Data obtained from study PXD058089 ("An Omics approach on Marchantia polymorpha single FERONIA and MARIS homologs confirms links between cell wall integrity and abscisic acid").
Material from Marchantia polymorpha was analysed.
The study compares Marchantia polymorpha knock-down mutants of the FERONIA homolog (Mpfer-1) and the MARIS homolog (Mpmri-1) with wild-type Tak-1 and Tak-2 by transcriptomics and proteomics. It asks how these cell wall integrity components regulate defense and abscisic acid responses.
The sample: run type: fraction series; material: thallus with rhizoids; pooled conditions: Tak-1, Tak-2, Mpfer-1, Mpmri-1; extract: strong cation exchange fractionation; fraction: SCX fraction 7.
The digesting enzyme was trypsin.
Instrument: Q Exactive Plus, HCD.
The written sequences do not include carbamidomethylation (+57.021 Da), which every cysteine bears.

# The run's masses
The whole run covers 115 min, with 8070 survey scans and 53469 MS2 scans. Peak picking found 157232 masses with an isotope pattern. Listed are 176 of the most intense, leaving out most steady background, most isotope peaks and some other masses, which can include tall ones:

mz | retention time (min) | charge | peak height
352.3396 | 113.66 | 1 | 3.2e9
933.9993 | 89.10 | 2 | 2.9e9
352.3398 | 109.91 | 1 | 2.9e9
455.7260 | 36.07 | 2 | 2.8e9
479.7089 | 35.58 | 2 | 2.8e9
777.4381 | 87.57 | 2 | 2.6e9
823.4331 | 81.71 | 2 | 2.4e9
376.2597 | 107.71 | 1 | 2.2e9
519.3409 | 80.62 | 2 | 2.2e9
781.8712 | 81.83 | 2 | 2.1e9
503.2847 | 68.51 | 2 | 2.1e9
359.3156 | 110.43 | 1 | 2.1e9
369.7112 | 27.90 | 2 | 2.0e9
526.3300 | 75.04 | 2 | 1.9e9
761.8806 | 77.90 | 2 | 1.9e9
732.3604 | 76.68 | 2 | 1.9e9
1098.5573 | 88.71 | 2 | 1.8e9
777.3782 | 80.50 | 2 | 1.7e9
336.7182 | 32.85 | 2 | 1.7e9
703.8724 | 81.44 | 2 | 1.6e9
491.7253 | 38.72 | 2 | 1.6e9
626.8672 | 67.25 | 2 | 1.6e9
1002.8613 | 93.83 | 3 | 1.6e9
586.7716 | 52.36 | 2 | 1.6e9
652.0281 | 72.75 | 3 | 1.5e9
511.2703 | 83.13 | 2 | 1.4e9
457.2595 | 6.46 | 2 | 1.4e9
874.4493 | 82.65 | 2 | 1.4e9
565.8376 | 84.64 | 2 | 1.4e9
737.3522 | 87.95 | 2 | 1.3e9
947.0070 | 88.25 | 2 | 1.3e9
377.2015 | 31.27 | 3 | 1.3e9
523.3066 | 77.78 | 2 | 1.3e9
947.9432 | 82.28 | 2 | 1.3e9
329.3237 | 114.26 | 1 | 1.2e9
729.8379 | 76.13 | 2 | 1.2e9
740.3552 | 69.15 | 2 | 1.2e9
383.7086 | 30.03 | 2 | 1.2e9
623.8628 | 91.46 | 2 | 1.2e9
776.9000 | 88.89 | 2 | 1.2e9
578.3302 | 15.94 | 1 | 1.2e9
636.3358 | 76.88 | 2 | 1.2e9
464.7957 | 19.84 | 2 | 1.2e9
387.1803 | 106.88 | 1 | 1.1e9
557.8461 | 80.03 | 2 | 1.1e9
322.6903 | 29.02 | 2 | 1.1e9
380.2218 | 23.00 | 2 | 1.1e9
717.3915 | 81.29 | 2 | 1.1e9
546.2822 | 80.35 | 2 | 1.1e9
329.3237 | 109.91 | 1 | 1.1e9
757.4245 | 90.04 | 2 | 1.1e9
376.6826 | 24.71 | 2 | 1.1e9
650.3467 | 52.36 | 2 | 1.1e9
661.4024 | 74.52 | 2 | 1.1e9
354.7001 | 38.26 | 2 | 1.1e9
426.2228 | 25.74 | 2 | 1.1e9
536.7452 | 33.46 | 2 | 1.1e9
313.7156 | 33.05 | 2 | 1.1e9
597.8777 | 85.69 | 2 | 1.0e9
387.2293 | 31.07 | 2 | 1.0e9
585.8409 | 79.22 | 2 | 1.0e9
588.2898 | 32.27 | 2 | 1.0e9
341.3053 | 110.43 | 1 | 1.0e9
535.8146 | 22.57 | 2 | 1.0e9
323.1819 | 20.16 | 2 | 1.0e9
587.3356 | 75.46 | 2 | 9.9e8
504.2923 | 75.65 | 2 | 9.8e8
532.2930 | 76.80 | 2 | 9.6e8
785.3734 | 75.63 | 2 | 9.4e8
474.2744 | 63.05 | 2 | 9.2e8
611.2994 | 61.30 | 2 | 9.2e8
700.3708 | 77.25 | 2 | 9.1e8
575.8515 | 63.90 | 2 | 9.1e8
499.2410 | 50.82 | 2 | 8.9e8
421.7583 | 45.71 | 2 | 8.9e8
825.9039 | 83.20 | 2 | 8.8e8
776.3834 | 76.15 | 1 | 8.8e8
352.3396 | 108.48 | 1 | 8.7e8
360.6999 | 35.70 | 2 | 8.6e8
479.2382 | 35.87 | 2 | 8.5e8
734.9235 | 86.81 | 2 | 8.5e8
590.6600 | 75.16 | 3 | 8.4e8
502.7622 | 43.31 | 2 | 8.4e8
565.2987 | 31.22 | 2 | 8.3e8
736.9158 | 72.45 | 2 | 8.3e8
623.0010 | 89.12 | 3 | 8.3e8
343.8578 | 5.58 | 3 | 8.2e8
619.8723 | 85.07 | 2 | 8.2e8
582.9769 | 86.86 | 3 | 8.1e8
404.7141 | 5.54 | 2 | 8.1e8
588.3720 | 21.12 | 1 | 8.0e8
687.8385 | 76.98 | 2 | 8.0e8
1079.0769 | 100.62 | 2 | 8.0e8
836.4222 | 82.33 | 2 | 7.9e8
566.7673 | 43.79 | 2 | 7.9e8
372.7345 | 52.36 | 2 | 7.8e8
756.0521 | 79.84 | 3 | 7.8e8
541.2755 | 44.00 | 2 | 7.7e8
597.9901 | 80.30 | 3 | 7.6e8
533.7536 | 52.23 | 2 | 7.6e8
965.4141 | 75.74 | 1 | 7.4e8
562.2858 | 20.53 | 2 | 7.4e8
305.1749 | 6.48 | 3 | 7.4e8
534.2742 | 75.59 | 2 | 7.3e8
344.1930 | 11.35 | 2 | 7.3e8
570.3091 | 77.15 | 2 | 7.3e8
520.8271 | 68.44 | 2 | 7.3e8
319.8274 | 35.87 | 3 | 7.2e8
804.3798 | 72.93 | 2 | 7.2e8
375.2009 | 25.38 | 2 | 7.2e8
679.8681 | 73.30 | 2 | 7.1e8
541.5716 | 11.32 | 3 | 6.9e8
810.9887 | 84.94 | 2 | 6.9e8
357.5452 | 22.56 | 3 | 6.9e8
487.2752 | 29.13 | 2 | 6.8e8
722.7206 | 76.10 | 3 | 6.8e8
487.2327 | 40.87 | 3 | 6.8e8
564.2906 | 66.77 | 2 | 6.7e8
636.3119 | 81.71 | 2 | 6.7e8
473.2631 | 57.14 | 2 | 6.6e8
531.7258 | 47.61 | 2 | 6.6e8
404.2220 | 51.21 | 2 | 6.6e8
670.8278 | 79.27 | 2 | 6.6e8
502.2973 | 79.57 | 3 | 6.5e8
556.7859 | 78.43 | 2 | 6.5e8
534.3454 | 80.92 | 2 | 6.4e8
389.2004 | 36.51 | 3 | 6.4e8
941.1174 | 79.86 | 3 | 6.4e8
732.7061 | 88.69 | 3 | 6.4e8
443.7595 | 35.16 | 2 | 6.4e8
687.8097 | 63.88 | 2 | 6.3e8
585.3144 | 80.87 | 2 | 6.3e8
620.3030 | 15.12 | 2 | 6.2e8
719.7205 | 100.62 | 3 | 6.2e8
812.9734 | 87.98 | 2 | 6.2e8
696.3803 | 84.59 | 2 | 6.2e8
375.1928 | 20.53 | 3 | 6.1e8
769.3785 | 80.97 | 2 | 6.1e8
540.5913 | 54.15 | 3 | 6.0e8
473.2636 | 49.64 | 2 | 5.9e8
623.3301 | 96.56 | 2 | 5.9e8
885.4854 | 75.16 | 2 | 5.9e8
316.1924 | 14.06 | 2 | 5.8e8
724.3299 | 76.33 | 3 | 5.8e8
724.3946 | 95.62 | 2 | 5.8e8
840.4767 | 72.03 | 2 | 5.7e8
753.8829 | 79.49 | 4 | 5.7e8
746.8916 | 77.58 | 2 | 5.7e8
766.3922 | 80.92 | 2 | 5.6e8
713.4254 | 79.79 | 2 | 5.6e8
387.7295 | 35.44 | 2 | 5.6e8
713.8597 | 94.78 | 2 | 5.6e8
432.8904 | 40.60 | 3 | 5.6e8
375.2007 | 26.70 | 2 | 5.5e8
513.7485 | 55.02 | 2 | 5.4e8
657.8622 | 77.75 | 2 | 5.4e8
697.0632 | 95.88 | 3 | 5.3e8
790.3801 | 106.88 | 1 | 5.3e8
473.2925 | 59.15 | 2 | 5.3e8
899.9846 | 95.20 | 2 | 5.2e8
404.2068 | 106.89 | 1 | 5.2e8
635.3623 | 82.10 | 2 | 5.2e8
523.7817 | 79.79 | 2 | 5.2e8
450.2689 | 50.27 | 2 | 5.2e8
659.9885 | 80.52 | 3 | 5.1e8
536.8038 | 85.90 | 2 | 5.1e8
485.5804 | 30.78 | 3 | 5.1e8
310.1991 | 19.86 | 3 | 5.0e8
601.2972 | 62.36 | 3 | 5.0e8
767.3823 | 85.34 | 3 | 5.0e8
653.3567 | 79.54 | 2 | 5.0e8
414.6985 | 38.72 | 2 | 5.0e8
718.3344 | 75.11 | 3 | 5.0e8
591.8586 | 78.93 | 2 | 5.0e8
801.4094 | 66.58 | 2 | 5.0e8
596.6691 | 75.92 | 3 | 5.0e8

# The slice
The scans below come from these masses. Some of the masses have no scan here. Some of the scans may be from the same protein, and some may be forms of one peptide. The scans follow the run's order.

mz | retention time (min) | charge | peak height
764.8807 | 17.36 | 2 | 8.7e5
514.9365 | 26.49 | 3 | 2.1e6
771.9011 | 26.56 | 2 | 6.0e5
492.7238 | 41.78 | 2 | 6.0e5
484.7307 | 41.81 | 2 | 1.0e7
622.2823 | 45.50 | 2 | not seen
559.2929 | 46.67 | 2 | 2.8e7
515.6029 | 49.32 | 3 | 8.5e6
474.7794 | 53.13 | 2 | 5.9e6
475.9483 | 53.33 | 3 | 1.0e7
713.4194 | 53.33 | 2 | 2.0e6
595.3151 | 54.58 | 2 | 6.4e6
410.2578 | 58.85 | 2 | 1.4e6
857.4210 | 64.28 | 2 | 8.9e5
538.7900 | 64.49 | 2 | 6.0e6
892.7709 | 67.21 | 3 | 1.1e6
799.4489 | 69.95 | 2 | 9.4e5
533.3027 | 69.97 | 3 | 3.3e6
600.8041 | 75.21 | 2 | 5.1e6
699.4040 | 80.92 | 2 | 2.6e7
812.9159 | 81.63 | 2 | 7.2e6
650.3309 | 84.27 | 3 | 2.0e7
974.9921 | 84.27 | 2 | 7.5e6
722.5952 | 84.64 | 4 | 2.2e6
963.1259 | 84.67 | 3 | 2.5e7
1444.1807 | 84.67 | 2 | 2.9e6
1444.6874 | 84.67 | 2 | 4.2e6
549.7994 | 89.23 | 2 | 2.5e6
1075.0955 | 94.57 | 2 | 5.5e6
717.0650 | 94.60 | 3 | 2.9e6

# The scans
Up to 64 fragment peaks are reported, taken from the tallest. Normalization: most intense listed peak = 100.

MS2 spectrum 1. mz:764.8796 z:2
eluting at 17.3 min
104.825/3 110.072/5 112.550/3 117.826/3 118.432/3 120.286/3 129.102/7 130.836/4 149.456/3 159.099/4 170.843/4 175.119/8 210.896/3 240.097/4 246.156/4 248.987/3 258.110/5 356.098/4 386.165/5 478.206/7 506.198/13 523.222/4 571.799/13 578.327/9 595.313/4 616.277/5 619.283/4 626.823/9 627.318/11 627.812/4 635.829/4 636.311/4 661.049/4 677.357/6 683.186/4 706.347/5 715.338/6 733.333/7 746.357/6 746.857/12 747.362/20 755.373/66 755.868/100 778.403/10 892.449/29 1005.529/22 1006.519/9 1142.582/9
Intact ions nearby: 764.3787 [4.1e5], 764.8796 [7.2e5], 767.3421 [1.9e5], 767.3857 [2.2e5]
Proposed peptides:
1. QEQHLNTGTTTAAR picked at isotope +1 - 0.99
From: FHA domain-containing protein (Mp_7g08770, A0AAF6BXJ1)
Interpreted peaks: prec-NH3++ at 755.868; prec-H2O++ at 755.373; y9 at 892.449; y10 at 1005.529; b4-NH3 at 506.198; y11++ at 571.799; y12-NH3++ at 627.318; y8 at 778.403; y12-H2O++ at 626.823; y11 at 1142.582; y1 at 175.119; b6-NH3 at 733.333; y7 at 677.357; b2 at 258.110; b3 at 386.165; H immonium at 110.072; y2 at 246.156; b2-H2O at 240.097; b5 at 636.311; y12++ at 635.829; b5-NH3 at 619.283; b4 at 523.222

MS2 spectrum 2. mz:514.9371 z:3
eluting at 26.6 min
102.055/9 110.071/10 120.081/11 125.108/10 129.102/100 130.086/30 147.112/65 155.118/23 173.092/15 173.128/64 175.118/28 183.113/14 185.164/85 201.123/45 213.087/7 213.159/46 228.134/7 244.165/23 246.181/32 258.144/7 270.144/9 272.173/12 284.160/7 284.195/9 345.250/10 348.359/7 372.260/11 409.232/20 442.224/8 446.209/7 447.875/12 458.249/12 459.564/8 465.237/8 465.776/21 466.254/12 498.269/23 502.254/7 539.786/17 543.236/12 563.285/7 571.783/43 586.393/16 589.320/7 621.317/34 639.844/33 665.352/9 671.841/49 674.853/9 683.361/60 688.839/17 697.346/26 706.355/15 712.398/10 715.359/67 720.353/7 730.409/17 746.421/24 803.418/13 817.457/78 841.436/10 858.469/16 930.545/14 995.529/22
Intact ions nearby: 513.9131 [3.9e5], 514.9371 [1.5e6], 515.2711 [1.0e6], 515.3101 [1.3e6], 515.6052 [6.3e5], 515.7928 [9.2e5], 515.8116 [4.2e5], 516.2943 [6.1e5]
Proposed peptides:
1. LSTVM[Oxidation]HQQQEVVK - 0.99
From: Dolichyl-diphosphooligosaccharide--protein glycosyltransferase subunit KCP2 (Mp_1g11160, A0AAF6ANX3)
Interpreted peaks: y1-H2O at 129.102; y12++ at 715.359; y1 at 147.112; y3++ at 173.128; y12-CH4SO++ at 683.361; y11++ at 671.841; b2 at 201.123; y9++ at 571.783; y10++ at 621.317; y11-CH4SO++ at 639.844; y2 at 246.181; y1-NH3 at 130.086; y8++ at 498.269; y8 at 995.529; y9-CH4SO++ at 539.786; y6 at 730.409; y7 at 858.469; y12-H2O++ at 706.355; b2-H2O at 183.113; H immonium at 110.071; y7-NH3 at 841.436; y6-H2O at 712.398; y3 at 345.250; E immonium at 102.055; b3-H2O at 284.160; y10-CH4SO++ at 589.320

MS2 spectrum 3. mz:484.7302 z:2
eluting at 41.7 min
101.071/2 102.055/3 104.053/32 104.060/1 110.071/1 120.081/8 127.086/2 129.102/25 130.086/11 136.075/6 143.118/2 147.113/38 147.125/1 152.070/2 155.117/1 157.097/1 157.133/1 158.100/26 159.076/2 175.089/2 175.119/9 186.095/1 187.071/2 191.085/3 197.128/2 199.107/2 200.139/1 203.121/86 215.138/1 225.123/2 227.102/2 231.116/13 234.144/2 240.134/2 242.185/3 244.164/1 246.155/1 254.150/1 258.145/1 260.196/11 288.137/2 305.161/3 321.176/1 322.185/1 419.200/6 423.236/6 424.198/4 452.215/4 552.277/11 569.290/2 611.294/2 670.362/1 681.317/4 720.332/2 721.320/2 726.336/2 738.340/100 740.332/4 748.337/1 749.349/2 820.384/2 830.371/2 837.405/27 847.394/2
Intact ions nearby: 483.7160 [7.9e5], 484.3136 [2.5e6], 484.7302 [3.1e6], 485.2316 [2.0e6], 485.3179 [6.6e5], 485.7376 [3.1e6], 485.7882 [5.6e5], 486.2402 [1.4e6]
Proposed peptides:
1. MVGEETFR - 0.99
From: Threonine dehydratase (Mp_4g17110, A0AAF6BAR2)
Interpreted peaks: y6 at 738.340; a2 at 203.121; M immonium at 104.053; y7 at 837.405; internal-VG-CO at 129.102; b2 at 231.116; y4 at 552.277; y1 at 175.119; F immonium at 120.081; y3 at 423.236; y5 at 681.317; y2-NH3 at 305.161; E immonium at 102.055; y6-NH3 at 721.320; y6-H2O at 720.332; internal-GE at 187.071; b3 at 288.137; internal-GE-CO at 159.076; y7-NH3 at 820.384; y2 at 322.185; internal-VG at 157.097

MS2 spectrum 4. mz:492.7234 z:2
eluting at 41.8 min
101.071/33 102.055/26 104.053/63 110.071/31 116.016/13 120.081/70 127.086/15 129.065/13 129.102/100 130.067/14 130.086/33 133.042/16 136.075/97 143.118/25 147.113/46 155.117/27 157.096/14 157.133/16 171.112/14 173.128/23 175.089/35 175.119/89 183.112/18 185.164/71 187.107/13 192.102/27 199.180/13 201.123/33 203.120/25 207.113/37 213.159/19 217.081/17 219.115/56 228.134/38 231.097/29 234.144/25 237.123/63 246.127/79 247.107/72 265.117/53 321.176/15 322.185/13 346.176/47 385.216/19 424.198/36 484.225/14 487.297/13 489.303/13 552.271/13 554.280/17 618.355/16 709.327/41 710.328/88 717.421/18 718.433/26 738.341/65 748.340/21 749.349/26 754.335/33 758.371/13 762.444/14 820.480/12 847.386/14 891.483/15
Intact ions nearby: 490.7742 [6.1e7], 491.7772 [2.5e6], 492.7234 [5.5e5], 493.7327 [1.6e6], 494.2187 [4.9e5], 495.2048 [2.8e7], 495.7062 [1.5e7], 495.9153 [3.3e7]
Compared with scan 3, the neutral mass is about 15.99 Da heavier. Recurring here: scan 3's y1, y2, y4 and y6. Moved by the same mass: that scan's b2 to 247.107.
Proposed peptides:
1. M[Oxidation]VGEETFR - 0.85
From: Threonine dehydratase (Mp_4g17110, A0AAF6BAR2)
Interpreted peaks: y1 at 175.119; b2 at 247.107; F immonium at 120.081; y6 at 738.341; M immonium at 104.053; a2 at 219.115; E immonium at 102.055; b2-CH4SO at 183.112; y2 at 322.185; y4 at 552.271

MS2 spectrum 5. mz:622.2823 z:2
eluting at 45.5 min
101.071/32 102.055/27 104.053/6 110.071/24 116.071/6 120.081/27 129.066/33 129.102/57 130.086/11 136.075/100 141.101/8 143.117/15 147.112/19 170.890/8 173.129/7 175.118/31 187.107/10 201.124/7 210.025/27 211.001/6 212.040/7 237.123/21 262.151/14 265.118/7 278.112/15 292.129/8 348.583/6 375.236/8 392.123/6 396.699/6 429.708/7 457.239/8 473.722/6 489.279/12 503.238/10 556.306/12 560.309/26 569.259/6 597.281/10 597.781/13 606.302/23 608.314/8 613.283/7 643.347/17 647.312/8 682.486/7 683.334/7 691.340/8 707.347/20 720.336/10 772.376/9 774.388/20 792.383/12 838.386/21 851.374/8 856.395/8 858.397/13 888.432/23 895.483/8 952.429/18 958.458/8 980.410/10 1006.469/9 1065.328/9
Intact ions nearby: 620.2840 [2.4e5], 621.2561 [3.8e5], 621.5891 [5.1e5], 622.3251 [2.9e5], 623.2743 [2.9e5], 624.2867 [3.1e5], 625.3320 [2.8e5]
Proposed peptides:
1. GAYNMM[Oxidation]ANLSR - 0.98
From: Threonine dehydratase (Mp_4g17110, A0AAF6BAR2)
Interpreted peaks: Y immonium at 136.075; b2 at 129.066; a2 at 101.071; y1 at 175.118; y5 at 560.309; y8-CH4SO at 888.432; y7 at 838.386; y7-CH4SO at 774.388; y6 at 707.347; y8 at 952.429; y6-CH4SO at 643.347; y2 at 262.151; y4 at 489.279; b3 at 292.129; y3 at 375.236; prec-H2O++ at 613.283; M immonium at 104.053

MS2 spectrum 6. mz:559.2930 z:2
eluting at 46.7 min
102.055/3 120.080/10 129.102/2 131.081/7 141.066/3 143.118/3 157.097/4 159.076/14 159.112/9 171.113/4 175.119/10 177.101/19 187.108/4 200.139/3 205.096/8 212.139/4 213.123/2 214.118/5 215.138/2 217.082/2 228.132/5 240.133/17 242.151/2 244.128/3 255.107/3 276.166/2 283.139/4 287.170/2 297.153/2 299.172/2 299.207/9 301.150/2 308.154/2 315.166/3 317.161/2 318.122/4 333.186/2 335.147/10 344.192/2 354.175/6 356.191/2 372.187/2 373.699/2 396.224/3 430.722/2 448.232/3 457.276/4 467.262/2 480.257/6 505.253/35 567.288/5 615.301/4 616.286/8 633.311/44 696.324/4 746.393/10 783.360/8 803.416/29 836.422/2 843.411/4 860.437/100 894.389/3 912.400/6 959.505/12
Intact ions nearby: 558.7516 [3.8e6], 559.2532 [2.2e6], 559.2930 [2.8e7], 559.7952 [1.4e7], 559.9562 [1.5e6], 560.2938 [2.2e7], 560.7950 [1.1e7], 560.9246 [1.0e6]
Proposed peptides:
1. ASVGGIQGICR - 0.99
From: glycerophosphodiester phosphodiesterase (AXG93_537s1030, A0A176WEJ8)
Interpreted peaks: y8 at 860.437; y5 at 633.311; y4 at 505.253; y7 at 803.416; b3-H2O at 240.133; b2 at 159.076; y9 at 959.505; y2 at 335.147; y1 at 175.119; y6 at 746.393; internal-SV-CO at 159.112; y5-NH3 at 616.286; a2 at 131.081; y9++ at 480.257; b5-H2O at 354.175; internal-GGI at 228.132; internal-VGG at 214.118; y2-NH3 at 318.122; internal-VG at 157.097; internal-SV at 187.108; y8-NH3 at 843.411; internal-GI at 171.113; internal-GI-CO at 143.118; b2-H2O at 141.066; y3 at 448.232; internal-SVG at 244.128; b4 at 315.166; internal-GGIQ at 356.191; b6-H2O at 467.262; a5 at 344.192; internal-GIQ at 299.172; internal-VG-CO at 129.102; y8++ at 430.722; y5++ at 317.161; b5 at 372.187; internal-IQ at 242.151; internal-SVGG at 301.150; y6++ at 373.699; b4-H2O at 297.153; a4 at 287.170

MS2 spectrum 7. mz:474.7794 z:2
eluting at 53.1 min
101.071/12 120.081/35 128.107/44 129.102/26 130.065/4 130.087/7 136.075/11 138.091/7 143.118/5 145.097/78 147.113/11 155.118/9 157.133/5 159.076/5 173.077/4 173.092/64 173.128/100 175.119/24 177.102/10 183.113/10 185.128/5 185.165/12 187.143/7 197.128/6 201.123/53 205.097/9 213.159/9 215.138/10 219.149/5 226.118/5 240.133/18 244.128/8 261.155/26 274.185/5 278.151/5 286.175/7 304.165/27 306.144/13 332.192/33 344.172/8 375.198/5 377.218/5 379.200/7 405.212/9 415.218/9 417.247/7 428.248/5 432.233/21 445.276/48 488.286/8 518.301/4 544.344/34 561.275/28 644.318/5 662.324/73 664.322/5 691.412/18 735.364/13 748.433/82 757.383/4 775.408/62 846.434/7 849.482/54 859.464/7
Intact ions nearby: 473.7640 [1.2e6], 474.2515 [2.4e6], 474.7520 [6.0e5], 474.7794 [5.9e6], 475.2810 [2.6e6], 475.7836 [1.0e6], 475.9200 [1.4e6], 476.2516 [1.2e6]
Proposed peptides:
1. VTGFVLANK - 0.99
From: 30S ribosomal protein S6 (AXG93_620s1120, A0A176VT23)
Interpreted peaks: a2 at 173.128; y7 at 748.433; y8 at 849.482; b2 at 201.123; y4 at 445.276; F immonium at 120.081; y5 at 544.344; y3 at 332.192; internal-GFV at 304.165; y2 at 261.155; y1-H2O at 129.102; b3-H2O at 240.133; y6 at 691.412; internal-TGF at 306.144; internal-VL-CO at 185.165; y1 at 147.113; internal-GF-CO at 177.102; b2-H2O at 183.113; internal-VL at 213.159; b4 at 405.212; internal-GF at 205.097; y2-NH3 at 244.128; y1-NH3 at 130.087; internal-GFVL at 417.247; internal-LA-CO at 157.133; a4 at 377.218; internal-TG at 159.076; internal-LA at 185.128; y4-NH3 at 428.248
Likely co-fragmented peptide: TALTEAWR [z=2] - b2 at 173.092; y1 at 175.119; b3 at 286.175; y3 at 432.233; y4 at 561.275; y5 at 662.324; y6 at 775.408

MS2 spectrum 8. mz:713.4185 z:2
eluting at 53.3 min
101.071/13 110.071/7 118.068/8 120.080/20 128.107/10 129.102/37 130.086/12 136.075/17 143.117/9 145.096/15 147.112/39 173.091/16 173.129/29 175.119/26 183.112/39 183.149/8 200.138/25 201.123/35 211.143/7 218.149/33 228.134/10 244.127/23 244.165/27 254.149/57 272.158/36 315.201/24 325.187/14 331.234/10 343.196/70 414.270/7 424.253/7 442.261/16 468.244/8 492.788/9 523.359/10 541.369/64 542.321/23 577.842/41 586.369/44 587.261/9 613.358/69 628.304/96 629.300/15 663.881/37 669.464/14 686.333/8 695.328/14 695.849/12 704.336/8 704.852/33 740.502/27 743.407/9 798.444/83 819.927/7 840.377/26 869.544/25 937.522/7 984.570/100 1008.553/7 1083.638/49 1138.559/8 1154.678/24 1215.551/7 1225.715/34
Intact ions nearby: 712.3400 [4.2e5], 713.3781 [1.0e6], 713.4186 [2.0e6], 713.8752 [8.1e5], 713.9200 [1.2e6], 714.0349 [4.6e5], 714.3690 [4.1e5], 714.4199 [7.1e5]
Proposed peptides:
1. VTAAVDEAKPLLAK - 0.99
From: Mce/MlaD domain-containing protein (AXG93_2960s1170, A0A176W732)
Interpreted peaks: y9 at 984.570; b4 at 343.196; y12++ at 613.358; y5 at 541.369; b3-H2O at 254.149; y10 at 1083.638; y11++ at 577.842; y1 at 147.112; b2-H2O at 183.112; y1-H2O at 129.102; y13++ at 663.881; b3 at 272.158; b2 at 201.123; y12 at 1225.715; y2 at 218.149; a2 at 173.129; y7 at 740.502; a3 at 244.165; y8 at 869.544; y2-H2O at 200.138; y11 at 1154.678; a4 at 315.201; internal-TAA at 244.127; y10++ at 542.321; internal-TA at 173.091; b5 at 442.261; internal-TA-CO at 145.096; b4-H2O at 325.187; y6 at 669.464; y1-NH3 at 130.086; y3 at 331.234; y9++ at 492.788; b7 at 686.333; internal-PL-CO at 183.149; internal-PL at 211.143; b5-H2O at 424.253; a5 at 414.270

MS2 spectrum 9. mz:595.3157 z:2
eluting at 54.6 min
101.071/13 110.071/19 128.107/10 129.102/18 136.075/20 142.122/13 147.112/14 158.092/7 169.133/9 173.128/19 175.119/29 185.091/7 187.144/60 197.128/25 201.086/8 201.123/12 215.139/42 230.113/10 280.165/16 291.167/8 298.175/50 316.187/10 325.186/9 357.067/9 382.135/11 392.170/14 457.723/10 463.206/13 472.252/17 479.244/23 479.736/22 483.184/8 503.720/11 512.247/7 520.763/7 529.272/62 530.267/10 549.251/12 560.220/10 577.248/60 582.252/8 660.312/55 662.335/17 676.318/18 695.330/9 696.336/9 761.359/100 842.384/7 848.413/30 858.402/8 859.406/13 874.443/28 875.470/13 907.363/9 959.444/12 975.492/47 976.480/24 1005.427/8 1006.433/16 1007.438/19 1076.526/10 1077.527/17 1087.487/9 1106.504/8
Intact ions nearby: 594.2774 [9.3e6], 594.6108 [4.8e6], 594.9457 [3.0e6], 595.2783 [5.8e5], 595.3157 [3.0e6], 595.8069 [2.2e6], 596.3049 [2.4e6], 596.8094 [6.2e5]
Proposed peptides:
1. LTTLTMGPAER - 0.99
From: Plastocyanin-like domain-containing protein (MARPO_0186s0019, A0A2R6W1J5)
Interpreted peaks: y7 at 761.359; y5 at 529.272; a2 at 187.144; y6 at 660.312; b3-H2O at 298.175; y9 at 975.492; b2 at 215.139; y1 at 175.119; y8 at 874.443; b2-H2O at 197.128; y9-H2O++ at 479.244; y9-NH3++ at 479.736; y4 at 472.252; b3 at 316.187; internal-AE at 201.086; y5-NH3 at 512.247; y1-NH3 at 158.092
Likely co-fragmented peptide: VTDEHIYM[Oxidation]VVNAGCR [z=3] - b2 at 201.123; y3 at 392.170; y4 at 463.206; y5 at 577.248; b5 at 582.252; y6 at 676.318; b6 at 695.330; b7 at 858.402; b8 at 1005.427

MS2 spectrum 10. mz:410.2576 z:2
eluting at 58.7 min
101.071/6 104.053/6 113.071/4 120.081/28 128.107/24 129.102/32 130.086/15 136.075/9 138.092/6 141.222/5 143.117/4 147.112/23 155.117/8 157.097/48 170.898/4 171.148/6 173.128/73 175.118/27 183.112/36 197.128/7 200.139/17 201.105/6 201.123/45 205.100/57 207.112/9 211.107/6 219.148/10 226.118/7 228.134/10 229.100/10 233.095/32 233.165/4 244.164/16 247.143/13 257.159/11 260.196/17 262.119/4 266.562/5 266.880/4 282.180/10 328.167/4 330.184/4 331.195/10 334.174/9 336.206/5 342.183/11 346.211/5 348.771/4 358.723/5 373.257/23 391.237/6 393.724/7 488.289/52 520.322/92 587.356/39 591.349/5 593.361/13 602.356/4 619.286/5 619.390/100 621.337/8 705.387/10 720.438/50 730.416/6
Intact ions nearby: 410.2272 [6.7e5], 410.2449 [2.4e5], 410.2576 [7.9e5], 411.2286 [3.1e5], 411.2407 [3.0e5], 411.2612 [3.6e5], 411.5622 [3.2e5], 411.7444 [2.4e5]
Proposed peptides:
1. VTVFVVR - 0.98
From: Plastocyanin-like domain-containing protein (MARPO_0186s0019, A0A2R6W1J5)
Interpreted peaks: y5 at 619.390; y4 at 520.322; a2 at 173.128; y6 at 720.438; b2 at 201.123; b2-H2O at 183.112; F immonium at 120.081; y1 at 175.118; y3 at 373.257; internal-VF at 247.143; y2-NH3 at 257.159; internal-VF-CO at 219.148; b3-H2O at 282.180; internal-VFV at 346.211
Likely co-fragmented peptide: LNFLSPK [z=2] - y1 at 147.112; b2 at 228.134; y2 at 244.164; y3 at 331.195; b4 at 488.289; y5 at 591.349; y6 at 705.387

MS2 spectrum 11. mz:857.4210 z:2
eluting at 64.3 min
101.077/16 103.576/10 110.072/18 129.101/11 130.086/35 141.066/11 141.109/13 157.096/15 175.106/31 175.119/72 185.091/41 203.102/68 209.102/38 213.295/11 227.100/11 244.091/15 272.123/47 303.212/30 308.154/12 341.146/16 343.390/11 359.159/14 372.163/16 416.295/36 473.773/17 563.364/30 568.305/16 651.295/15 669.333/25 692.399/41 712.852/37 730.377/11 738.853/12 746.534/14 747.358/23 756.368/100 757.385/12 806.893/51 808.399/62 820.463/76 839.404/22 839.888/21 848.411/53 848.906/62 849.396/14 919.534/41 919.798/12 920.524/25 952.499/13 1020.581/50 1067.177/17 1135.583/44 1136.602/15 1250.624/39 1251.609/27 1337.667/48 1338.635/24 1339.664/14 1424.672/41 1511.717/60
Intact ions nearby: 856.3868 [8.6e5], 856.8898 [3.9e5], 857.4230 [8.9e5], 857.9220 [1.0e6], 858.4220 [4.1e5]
Proposed peptides:
1. TTSSSDDTVQEFLKR - 0.99
From: Uncharacterized protein (AXG93_1130s1460, A0A176VHK2)
Interpreted peaks: y13++ at 756.368; y6 at 820.463; y1 at 175.119; b2 at 203.102; prec-NH3++ at 848.906; y13 at 1511.717; prec-H2O++ at 848.411; y14++ at 806.893; y8 at 1020.581; y11 at 1337.667; b3-H2O at 272.123; y7 at 919.534; y5 at 692.399; b2-H2O at 185.091; y10 at 1250.624; y12++ at 712.852; y3 at 416.295; a2 at 175.106; y4 at 563.364; y2 at 303.212; y11++ at 669.333; y13-H2O++ at 747.358; y9++ at 568.305; b4-H2O at 359.159

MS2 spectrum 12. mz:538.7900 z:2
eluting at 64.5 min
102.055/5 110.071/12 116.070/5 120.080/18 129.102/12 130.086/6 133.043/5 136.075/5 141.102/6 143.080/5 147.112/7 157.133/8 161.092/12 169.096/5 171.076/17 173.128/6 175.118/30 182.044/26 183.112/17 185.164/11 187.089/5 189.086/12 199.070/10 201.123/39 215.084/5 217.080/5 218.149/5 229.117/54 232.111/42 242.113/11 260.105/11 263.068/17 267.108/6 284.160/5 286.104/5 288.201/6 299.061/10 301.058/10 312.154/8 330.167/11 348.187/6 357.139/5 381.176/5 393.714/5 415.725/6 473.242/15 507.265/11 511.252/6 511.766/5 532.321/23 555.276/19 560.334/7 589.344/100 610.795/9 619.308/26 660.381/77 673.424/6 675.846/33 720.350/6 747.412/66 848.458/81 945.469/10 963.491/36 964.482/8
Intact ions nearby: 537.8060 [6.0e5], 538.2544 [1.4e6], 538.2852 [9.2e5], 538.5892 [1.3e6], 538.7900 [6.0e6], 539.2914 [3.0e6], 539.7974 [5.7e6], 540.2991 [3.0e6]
Proposed peptides:
1. LDTSAGPFLR - 0.99
From: Threonine dehydratase (Mp_4g17110, A0AAF6BAR2)
Interpreted peaks: y5 at 589.344; y8 at 848.458; y6 at 660.381; y7 at 747.412; b2 at 229.117; a2 at 201.123; y9 at 963.491; y1 at 175.118; y4 at 532.321; F immonium at 120.080; internal-TS-H2O at 171.076; y9-H2O++ at 473.242; internal-TS at 189.086; internal-TS-CO at 161.092; b3 at 330.167; y9-H2O at 945.469; internal-DT-H2O at 199.070; b3-H2O at 312.154; y8-H2O++ at 415.725; y2 at 288.201; internal-DT at 217.080

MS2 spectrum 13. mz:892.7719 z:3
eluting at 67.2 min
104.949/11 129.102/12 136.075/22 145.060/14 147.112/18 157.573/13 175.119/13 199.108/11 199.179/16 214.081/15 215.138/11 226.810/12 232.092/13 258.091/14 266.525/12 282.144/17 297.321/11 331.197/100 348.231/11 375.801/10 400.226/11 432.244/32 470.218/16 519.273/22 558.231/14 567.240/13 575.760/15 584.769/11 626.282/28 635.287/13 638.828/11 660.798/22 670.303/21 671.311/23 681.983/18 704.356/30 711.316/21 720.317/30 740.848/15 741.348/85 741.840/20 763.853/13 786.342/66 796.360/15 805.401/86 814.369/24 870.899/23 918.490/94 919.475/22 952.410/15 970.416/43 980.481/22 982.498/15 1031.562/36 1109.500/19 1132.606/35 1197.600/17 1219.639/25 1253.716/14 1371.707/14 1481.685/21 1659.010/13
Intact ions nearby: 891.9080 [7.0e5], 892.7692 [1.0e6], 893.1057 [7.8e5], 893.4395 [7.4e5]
Proposed peptides:
1. YEHQLDPSPTTSTSTILTNASTPSK - 0.99
From: 1-phosphatidylinositol 4-kinase (AXG93_4586s1020, A0A176WFK7)
Interpreted peaks: y3 at 331.197; y9 at 918.490; y8 at 805.401; b6 at 786.342; b8 at 970.416; y10 at 1031.562; y11 at 1132.606; y4 at 432.244; b13-H2O++ at 720.317; y7 at 704.356; b11-H2O++ at 626.282; y12 at 1219.639; b15-H2O++ at 814.369; b5 at 671.311; b16-H2O++ at 870.899; y5 at 519.273; Y immonium at 136.075; b12-NH3++ at 670.303; y1 at 147.112; internal-PSP at 282.144; b8-H2O at 952.410; b10-H2O++ at 575.760; b4 at 558.231; b14-H2O++ at 763.853; b11++ at 635.287; y1-H2O at 129.102; internal-TI at 215.138; b10++ at 584.769; internal-PT at 199.108

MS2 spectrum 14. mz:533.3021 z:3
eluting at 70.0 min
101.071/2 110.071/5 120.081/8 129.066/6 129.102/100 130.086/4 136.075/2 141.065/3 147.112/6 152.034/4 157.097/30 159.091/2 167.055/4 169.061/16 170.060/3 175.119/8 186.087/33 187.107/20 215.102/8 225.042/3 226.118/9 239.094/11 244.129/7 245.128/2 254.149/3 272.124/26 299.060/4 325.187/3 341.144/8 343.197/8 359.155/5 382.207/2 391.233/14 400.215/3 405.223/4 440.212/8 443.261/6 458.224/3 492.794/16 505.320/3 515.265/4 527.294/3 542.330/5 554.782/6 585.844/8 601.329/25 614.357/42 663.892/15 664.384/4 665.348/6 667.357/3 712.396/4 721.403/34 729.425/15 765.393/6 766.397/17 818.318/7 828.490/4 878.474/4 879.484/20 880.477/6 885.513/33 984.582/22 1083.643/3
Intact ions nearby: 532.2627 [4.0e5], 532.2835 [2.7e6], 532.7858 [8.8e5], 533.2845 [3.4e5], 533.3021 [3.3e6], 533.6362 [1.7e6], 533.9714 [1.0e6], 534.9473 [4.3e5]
Proposed peptides:
1. GVDVGSVVGVKPSLER - 0.99
From: Mce/MlaD domain-containing protein (AXG93_2960s1170, A0A176W732)
Interpreted peaks: a2 at 129.102; y12++ at 614.357; y14++ at 721.403; y8 at 885.513; b2 at 157.097; b3 at 272.124; y5 at 601.329; y9 at 984.582; internal-SV at 187.107; y9++ at 492.794; y6 at 729.425; y13++ at 663.892; internal-VGSV at 343.197; internal-VD at 215.102; y1 at 175.119; y11++ at 585.844; a3 at 244.129; y8++ at 443.261; y10++ at 542.330; internal-DVGS at 359.155; b15++ at 712.396; y7 at 828.490; y3-NH3 at 400.215; y10 at 1083.643; prec-H2O+++ at 527.294

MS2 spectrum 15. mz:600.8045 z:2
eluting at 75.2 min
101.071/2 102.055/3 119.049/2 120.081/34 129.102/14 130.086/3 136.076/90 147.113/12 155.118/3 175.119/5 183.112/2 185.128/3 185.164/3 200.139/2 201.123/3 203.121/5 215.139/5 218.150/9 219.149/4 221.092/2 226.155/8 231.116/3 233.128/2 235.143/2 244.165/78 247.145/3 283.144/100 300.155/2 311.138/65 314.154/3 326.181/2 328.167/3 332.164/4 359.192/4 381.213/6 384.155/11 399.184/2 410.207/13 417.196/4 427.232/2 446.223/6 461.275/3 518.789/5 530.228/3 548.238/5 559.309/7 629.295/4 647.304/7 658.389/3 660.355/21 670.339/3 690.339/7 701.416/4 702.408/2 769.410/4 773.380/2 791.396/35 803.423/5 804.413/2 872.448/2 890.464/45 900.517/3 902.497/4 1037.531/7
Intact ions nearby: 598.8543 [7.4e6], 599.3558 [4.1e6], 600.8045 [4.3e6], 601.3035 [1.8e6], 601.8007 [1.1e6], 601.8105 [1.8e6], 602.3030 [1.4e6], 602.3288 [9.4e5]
Proposed peptides:
1. YFVMTLSDPK - 0.99
From: Plastocyanin-like domain-containing protein (MARPO_0186s0019, A0A2R6W1J5)
Interpreted peaks: a2 at 283.144; Y immonium at 136.076; y2 at 244.165; b2 at 311.138; y8 at 890.464; y7 at 791.396; F immonium at 120.081; y6 at 660.355; y1-H2O at 129.102; b3 at 410.207; y1 at 147.113; y2-H2O at 226.155; y9 at 1037.531; y5 at 559.309; y4 at 446.223; internal-TL at 215.139; internal-VM-CO at 203.121; internal-TLSD at 417.196; internal-FV-CO at 219.149; internal-VMT at 332.164; y3 at 359.192; y1-NH3 at 130.086; internal-VM at 231.116; internal-FV at 247.145; internal-LS at 201.123; internal-VMT-H2O at 314.154; y7-H2O at 773.380; internal-LS-H2O at 183.112; y8-H2O at 872.448

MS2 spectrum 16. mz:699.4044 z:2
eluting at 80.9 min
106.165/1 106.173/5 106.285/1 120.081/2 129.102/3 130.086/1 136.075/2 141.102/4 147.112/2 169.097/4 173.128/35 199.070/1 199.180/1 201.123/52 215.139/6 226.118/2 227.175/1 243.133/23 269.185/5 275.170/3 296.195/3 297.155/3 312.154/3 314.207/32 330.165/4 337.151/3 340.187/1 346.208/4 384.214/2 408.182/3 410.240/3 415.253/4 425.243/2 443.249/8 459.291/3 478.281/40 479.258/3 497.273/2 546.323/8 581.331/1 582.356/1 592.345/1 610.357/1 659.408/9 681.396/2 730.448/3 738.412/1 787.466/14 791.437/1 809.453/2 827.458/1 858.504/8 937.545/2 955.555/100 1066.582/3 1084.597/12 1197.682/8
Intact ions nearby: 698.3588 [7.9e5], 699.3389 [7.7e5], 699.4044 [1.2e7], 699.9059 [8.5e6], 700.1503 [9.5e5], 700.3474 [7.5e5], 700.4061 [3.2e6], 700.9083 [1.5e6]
Proposed peptides:
1. SILEPAGALSLAGAK - 0.99
From: Threonine dehydratase (Mp_4g17110, A0AAF6BAR2)
Interpreted peaks: y11 at 955.555; b2 at 201.123; y11++ at 478.281; a2 at 173.128; b3 at 314.207; internal-LE at 243.133; y9 at 787.466; y12 at 1084.597; y7 at 659.408; b4 at 443.249; y10 at 858.504; y6 at 546.323; y13 at 1197.682; internal-LE-CO at 215.139; internal-PA at 169.097; a4 at 415.253; y4 at 346.208; internal-PA-CO at 141.102; y12-H2O at 1066.582; internal-PAGA at 297.155; y8 at 730.448; y1-H2O at 129.102; b3-H2O at 296.195; y5 at 459.291; internal-PAGAL at 410.240; y3 at 275.170; y1 at 147.112; internal-PAGALS at 497.273; b4-H2O at 425.243; y11-H2O at 937.545; internal-PAG at 226.118; y1-NH3 at 130.086; internal-LEP at 340.187; internal-IL-CO at 199.180; internal-IL at 227.175

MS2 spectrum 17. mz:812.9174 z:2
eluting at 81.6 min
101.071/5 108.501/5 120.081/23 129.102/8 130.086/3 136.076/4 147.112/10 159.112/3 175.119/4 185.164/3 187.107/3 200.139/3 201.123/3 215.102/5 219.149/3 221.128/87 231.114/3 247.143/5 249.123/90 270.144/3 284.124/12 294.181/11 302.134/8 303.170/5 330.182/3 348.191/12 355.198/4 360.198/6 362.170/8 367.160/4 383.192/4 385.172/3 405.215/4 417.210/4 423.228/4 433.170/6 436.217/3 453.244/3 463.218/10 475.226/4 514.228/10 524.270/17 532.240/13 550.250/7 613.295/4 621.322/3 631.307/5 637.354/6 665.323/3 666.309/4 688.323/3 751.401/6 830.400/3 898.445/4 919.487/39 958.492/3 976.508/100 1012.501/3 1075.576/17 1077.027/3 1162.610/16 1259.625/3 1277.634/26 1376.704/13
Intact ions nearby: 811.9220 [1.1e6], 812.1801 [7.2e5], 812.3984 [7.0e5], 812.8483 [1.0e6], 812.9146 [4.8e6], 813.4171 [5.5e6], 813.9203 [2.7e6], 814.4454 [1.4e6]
Proposed peptides:
1. TFVDSVGPANITEFK - 0.99
From: Threonine dehydratase (Mp_4g17110, A0AAF6BAR2)
Interpreted peaks: y9 at 976.508; b2 at 249.123; a2 at 221.128; y8 at 919.487; y12 at 1277.634; F immonium at 120.081; y4 at 524.270; y10 at 1075.576; y11 at 1162.610; y13 at 1376.704; b5-H2O at 532.240; b3 at 348.191; internal-VDS-H2O at 284.124; y2 at 294.181; y1 at 147.112; b4 at 463.218; y1-H2O at 129.102; internal-VDS at 302.134; internal-FVD at 362.170; b5 at 550.250; y6 at 751.401; y5 at 637.354; internal-VD at 215.102; internal-FV at 247.143; b6-H2O at 631.307; y3-H2O at 405.215; y1-NH3 at 130.086; internal-SV at 187.107; internal-FV-CO at 219.149; b3-H2O at 330.182; b7-H2O at 688.323; y12-H2O at 1259.625; b2-H2O at 231.114; internal-SV-CO at 159.112; y9-H2O at 958.492

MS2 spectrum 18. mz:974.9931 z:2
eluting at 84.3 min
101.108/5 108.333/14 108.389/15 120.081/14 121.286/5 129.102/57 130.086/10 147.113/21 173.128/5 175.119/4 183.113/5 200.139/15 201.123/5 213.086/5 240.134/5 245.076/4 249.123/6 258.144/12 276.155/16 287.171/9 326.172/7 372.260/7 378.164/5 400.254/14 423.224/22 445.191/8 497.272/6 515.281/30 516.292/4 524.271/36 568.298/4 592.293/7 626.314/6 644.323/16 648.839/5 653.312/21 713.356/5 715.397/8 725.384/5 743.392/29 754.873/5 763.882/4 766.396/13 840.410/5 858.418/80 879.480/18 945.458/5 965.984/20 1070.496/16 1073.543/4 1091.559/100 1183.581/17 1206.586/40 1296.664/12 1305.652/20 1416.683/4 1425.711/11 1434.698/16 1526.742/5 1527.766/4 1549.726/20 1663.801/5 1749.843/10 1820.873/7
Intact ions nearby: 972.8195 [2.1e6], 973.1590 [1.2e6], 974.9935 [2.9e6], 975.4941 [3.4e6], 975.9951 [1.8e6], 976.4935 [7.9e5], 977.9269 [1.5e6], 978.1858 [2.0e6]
Proposed peptides:
1. KASLDEVDPDLLETFEK - 0.99
From: Uncharacterized protein (AXG93_1130s1460, A0A176VHK2)
Interpreted peaks: y9 at 1091.559; b8 at 858.418; y1-H2O at 129.102; y10 at 1206.586; y4 at 524.271; b5 at 515.281; b7 at 743.392; y3 at 423.224; y1 at 147.113; y5 at 653.312; prec-H2O++ at 965.984; y11 at 1305.652; y13 at 1549.726; y7 at 879.480; b11 at 1183.581; y12 at 1434.698; b6 at 644.323; b10 at 1070.496; y2 at 276.155; b2 at 200.139; b4 at 400.254; F immonium at 120.081; y6 at 766.396; y2-H2O at 258.144; b12 at 1296.664; b13 at 1425.711; y15 at 1749.843; y1-NH3 at 130.086; b3 at 287.171; a7 at 715.397; internal-SLDE at 445.191; internal-PDL at 326.172; a4 at 372.260; b11++ at 592.293; y16 at 1820.873; b5-H2O at 497.272; b6-H2O at 626.314; internal-TF at 249.123; internal-DP at 213.086; b8-H2O at 840.410; b14 at 1526.742; b14-H2O++ at 754.873; b2-NH3 at 183.113; a1 at 101.108; b12++ at 648.839; internal-SL-CO at 173.128; internal-ETF at 378.164; b7-H2O at 725.384; internal-SL at 201.123; b13++ at 713.356; y12-H2O at 1416.683; y9-H2O at 1073.543; b14++ at 763.882; internal-PDLLE at 568.298; internal-DE at 245.076

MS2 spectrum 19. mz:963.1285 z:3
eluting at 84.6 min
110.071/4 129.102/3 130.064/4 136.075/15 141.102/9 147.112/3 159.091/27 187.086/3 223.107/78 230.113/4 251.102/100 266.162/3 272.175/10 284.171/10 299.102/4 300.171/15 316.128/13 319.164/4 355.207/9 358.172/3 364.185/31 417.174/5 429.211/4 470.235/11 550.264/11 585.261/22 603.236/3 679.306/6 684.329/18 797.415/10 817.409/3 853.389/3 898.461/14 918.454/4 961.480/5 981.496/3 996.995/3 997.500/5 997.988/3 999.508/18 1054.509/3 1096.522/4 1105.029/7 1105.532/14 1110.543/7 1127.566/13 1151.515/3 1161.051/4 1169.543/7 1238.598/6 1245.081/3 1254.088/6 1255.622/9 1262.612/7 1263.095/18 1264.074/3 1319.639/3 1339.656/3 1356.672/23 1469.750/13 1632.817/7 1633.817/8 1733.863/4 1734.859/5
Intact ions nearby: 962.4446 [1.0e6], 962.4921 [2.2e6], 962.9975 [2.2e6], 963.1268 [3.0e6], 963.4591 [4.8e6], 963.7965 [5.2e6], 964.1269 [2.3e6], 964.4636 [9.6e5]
Proposed peptides:
1. SYIWETDASTTYLTQQTTLVDDAHK - 0.99
From: glycerophosphodiester phosphodiesterase (AXG93_537s1030, A0A176WEJ8)
Interpreted peaks: b2 at 251.102; a2 at 223.107; b3 at 364.185; W immonium at 159.091; y12 at 1356.672; y5 at 585.261; y9 at 999.508; y6 at 684.329; Y immonium at 136.075; internal-IW at 300.171; y20++ iso1 at 1105.532; y8 at 898.461; y13 at 1469.750; y10 at 1127.566; internal-WE at 316.128; b4 at 550.264; y4 at 470.235; y7 at 797.415; internal-IW-CO at 272.175; y2 at 284.171; y3 at 355.207; y11 at 1255.622; y14 iso1 at 1633.817; y10-NH3 at 1110.543; y21++ at 1169.543; y14 at 1632.817; y20++ at 1105.029; y11-NH3 at 1238.598; y22-NH3++ at 1254.088; b5 at 679.306; y18++ iso1 at 997.500; y15 iso1 at 1734.859; internal-WET at 417.174; y17++ at 961.480; H immonium at 110.071; internal-IWE at 429.211; y20-NH3++ at 1096.522; internal-TQ at 230.113; y15 at 1733.863; y12-NH3 at 1339.656; y19++ at 1054.509; y1-H2O at 129.102; y2-H2O at 266.162; y9-H2O at 981.496; y1 at 147.112; y18++ at 996.995; internal-TQQ at 358.172

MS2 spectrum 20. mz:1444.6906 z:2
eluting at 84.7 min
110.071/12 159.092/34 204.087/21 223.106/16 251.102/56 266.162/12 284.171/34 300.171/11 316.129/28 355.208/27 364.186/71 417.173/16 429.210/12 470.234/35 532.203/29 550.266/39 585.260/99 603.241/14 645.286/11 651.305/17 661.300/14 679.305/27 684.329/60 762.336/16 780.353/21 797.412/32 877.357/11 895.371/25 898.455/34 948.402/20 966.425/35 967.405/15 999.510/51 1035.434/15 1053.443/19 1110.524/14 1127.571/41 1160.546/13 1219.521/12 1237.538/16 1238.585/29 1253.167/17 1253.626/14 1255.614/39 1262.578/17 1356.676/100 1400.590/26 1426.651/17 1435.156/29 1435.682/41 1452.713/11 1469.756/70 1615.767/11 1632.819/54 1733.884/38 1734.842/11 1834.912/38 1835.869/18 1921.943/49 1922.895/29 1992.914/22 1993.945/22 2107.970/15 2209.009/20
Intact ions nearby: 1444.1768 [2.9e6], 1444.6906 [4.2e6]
Proposed peptides:
1. SYIWETDASTTYLTQQTTLVDDAHK picked at isotope +1 - 0.99
From: glycerophosphodiester phosphodiesterase (AXG93_537s1030, A0A176WEJ8)
Interpreted peaks: y12 at 1356.676; y5 at 585.260; b3 at 364.186; y13 at 1469.756; y6 at 684.329; b2 at 251.102; y14 at 1632.819; y9 at 999.510; y17 at 1921.943; prec-NH3++ at 1435.682; y10 at 1127.571; b4 at 550.266; y11 at 1255.614; y16 at 1834.912; b8 at 966.425; y4 at 470.234; y8 at 898.455; W immonium at 159.092; y2 at 284.171; y7 at 797.412; y11-NH3 at 1238.585; internal-WETD at 532.203; internal-WE at 316.129; y3 at 355.208; b5 at 679.305; b12-H2O at 1400.590; b7 at 895.371; b6 at 780.353; b8-H2O at 948.402; b9 at 1053.443; y22++ at 1262.578; internal-WET at 417.173; b6-H2O at 762.336; b11-H2O at 1237.538; a2 at 223.106; b9-H2O at 1035.434; b5-H2O at 661.300; y21-H2O++ at 1160.546; internal-IWE at 429.210; H immonium at 110.071; y2-H2O at 266.162; internal-IW at 300.171; y13-NH3 at 1452.713

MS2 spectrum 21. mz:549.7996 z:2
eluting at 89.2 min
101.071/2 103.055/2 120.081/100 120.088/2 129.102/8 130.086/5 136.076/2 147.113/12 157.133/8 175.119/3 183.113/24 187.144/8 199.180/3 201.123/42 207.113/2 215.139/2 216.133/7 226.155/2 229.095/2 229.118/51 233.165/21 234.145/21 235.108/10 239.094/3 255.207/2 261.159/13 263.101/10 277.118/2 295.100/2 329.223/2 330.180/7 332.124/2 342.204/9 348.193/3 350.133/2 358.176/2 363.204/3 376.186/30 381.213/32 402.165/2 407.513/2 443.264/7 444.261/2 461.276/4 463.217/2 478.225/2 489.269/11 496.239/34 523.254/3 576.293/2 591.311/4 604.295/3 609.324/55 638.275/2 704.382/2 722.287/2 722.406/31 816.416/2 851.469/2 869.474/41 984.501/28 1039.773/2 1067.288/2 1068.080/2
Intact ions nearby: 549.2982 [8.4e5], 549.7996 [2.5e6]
Proposed peptides:
1. LDFLIDFSK picked at isotope +1 - 0.99
From: Plastocyanin-like domain-containing protein (MARPO_0186s0019, A0A2R6W1J5)
Interpreted peaks: F immonium at 120.081; y5 at 609.324; b2 at 229.118; a2 at 201.123; y7 at 869.474; y4 at 496.239; y3 at 381.213; y6 at 722.406; b3 at 376.186; y8 at 984.501; y2 at 234.145; internal-FL-CO at 233.165; internal-FL at 261.159; y1 at 147.113; b4 at 489.269; internal-DF at 263.101; internal-FS at 235.108; internal-LID at 342.204; y1-H2O at 129.102; y2-H2O at 216.133; y1-NH3 at 130.086; a4 at 461.276; y5-H2O at 591.311; y3-H2O at 363.204; a3 at 348.193; b3-H2O at 358.176; y4-H2O at 478.225; y7-H2O at 851.469; internal-DFS at 350.133; internal-IDFS at 463.217; internal-DFS-H2O at 332.124; internal-FS-CO at 207.113

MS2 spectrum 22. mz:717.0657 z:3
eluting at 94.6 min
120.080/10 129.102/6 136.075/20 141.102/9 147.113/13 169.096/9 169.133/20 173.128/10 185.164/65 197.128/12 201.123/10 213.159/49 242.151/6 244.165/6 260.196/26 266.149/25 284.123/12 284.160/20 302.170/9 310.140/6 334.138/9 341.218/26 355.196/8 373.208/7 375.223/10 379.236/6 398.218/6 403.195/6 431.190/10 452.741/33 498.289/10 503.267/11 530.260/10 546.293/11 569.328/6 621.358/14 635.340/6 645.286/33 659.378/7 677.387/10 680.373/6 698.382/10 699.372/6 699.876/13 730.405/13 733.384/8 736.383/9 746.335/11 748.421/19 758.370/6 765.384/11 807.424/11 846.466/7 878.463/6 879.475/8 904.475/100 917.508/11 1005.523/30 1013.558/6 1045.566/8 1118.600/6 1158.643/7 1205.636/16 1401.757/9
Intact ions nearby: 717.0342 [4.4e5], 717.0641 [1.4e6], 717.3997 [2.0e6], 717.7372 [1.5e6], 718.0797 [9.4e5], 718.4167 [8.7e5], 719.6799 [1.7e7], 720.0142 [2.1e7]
Proposed peptides:
1. IVYSTIAPVSITPADFVDIK - 0.99
From: glycerophosphodiester phosphodiesterase (AXG93_537s1030, A0A176WEJ8)
Interpreted peaks: y8 at 904.475; a2 at 185.164; b2 at 213.159; y8++ at 452.741; internal-PADFVD at 645.286; y9 at 1005.523; y2 at 260.196; internal-PVS-H2O at 266.149; internal-PV-CO at 169.133; internal-PVS at 284.160; Y immonium at 136.075; b7 at 748.421; y11 at 1205.636; y5 at 621.358; y1 at 147.113; b7-H2O at 730.405; internal-PAD at 284.123; internal-PV at 197.128; b5-H2O at 546.293; y7 at 807.424; y9++ at 503.267; F immonium at 120.080; internal-PVSIT at 498.289; y3 at 375.223; internal-SI at 201.123; internal-PADF at 431.190; b6 at 677.387; internal-SI-CO at 173.128; internal-PADFV at 530.260; y13 at 1401.757; internal-AP at 169.096; y6 at 736.383; internal-STI at 302.170; internal-ADF at 334.138; internal-AP-CO at 141.102; internal-APVS at 355.196; b6-H2O at 659.378; internal-STIA at 373.208; y1-H2O at 129.102; y10 at 1118.600; b10-H2O at 1013.558
Likely co-fragmented peptide: QTLAGLNPVVIQALTQYPPK [z=3] - y2 at 244.165; y3 at 341.218; b7 at 698.382; y6 at 733.384; y7 at 846.466; y8 at 917.508; y9 at 1045.566; y10 at 1158.643

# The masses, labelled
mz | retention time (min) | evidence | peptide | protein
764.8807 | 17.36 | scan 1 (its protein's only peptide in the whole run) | QEQHLNTGTTTAAR picked at isotope +1 | FHA domain-containing protein (A0AAF6BXJ1) (rests on one peptide)
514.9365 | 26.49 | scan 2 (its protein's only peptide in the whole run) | LSTVM[Oxidation]HQQQEVVK | Dolichyl-diphosphooligosaccharide--protein glycosyltransferase subunit KCP2 (A0AAF6ANX3) (rests on one peptide)
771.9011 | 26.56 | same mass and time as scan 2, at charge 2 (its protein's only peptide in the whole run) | LSTVM[Oxidation]HQQQEVVK | Dolichyl-diphosphooligosaccharide--protein glycosyltransferase subunit KCP2 (A0AAF6ANX3) (rests on one peptide)
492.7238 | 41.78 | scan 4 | M[Oxidation]VGEETFR | Threonine dehydratase (A0AAF6BAR2)
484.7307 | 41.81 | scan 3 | MVGEETFR | Threonine dehydratase (A0AAF6BAR2)
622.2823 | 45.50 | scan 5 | GAYNMM[Oxidation]ANLSR | Threonine dehydratase (A0AAF6BAR2)
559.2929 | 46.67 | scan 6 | ASVGGIQGICR | glycerophosphodiester phosphodiesterase (A0A176WEJ8)
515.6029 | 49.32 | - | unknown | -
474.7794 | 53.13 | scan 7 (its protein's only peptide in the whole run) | VTGFVLANK | 30S ribosomal protein S6 (A0A176VT23) (rests on one peptide)
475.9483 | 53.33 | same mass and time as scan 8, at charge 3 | VTAAVDEAKPLLAK | Mce/MlaD domain-containing protein (A0A176W732)
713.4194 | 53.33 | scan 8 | VTAAVDEAKPLLAK | Mce/MlaD domain-containing protein (A0A176W732)
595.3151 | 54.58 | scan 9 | LTTLTMGPAER | Plastocyanin-like domain-containing protein (A0A2R6W1J5)
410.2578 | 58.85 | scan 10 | VTVFVVR | Plastocyanin-like domain-containing protein (A0A2R6W1J5)
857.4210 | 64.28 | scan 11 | TTSSSDDTVQEFLKR | Uncharacterized protein (A0A176VHK2)
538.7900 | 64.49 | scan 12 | LDTSAGPFLR | Threonine dehydratase (A0AAF6BAR2)
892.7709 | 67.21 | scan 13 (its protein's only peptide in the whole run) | YEHQLDPSPTTSTSTILTNASTPSK | 1-phosphatidylinositol 4-kinase (A0A176WFK7) (rests on one peptide)
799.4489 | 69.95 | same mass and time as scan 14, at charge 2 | GVDVGSVVGVKPSLER | Mce/MlaD domain-containing protein (A0A176W732)
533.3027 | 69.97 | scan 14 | GVDVGSVVGVKPSLER | Mce/MlaD domain-containing protein (A0A176W732)
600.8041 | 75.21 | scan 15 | YFVMTLSDPK | Plastocyanin-like domain-containing protein (A0A2R6W1J5)
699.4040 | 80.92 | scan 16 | SILEPAGALSLAGAK | Threonine dehydratase (A0AAF6BAR2)
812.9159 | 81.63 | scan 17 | TFVDSVGPANITEFK | Threonine dehydratase (A0AAF6BAR2)
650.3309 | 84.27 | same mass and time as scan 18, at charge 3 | KASLDEVDPDLLETFEK | Uncharacterized protein (A0A176VHK2)
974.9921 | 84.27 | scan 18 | KASLDEVDPDLLETFEK | Uncharacterized protein (A0A176VHK2)
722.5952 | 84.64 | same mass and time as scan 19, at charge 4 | SYIWETDASTTYLTQQTTLVDDAHK | glycerophosphodiester phosphodiesterase (A0A176WEJ8)
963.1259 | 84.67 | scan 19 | SYIWETDASTTYLTQQTTLVDDAHK | glycerophosphodiester phosphodiesterase (A0A176WEJ8)
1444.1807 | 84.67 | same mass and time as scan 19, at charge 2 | SYIWETDASTTYLTQQTTLVDDAHK | glycerophosphodiester phosphodiesterase (A0A176WEJ8)
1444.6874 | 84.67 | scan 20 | SYIWETDASTTYLTQQTTLVDDAHK picked at isotope +1 | glycerophosphodiester phosphodiesterase (A0A176WEJ8)
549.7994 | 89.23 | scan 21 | LDFLIDFSK picked at isotope +1 | Plastocyanin-like domain-containing protein (A0A2R6W1J5)
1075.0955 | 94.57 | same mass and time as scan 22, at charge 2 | IVYSTIAPVSITPADFVDIK | glycerophosphodiester phosphodiesterase (A0A176WEJ8)
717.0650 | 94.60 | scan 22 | IVYSTIAPVSITPADFVDIK | glycerophosphodiester phosphodiesterase (A0A176WEJ8)

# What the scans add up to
- Scans 3, 4, 5, 12, 16 and 17: 5 peptides of Threonine dehydratase (Mp_4g17110, A0AAF6BAR2). These scans cover residues 127-136, 219-229, 401-408, 438-452 and 509-523 of its 667 residues.
- Scans 6, 19, 20 and 22: 3 peptides of glycerophosphodiester phosphodiesterase (AXG93_537s1030, A0A176WEJ8). These scans cover residues 202-212, 389-413 and 688-707 of its 887 residues.
- Scans 8 and 14: 2 peptides of Mce/MlaD domain-containing protein (AXG93_2960s1170, A0A176W732). These scans cover residues 228-243 and 346-359 of its 460 residues.
- Scans 9, 10, 15 and 21: 4 peptides of Plastocyanin-like domain-containing protein (MARPO_0186s0019, A0A2R6W1J5). These scans cover residues 309-318, 337-356 and 540-546 of its 594 residues.
- Scans 11 and 18: 2 peptides of Uncharacterized protein (AXG93_1130s1460, A0A176VHK2). These scans cover residues 102-116 and 197-213 of its 583 residues.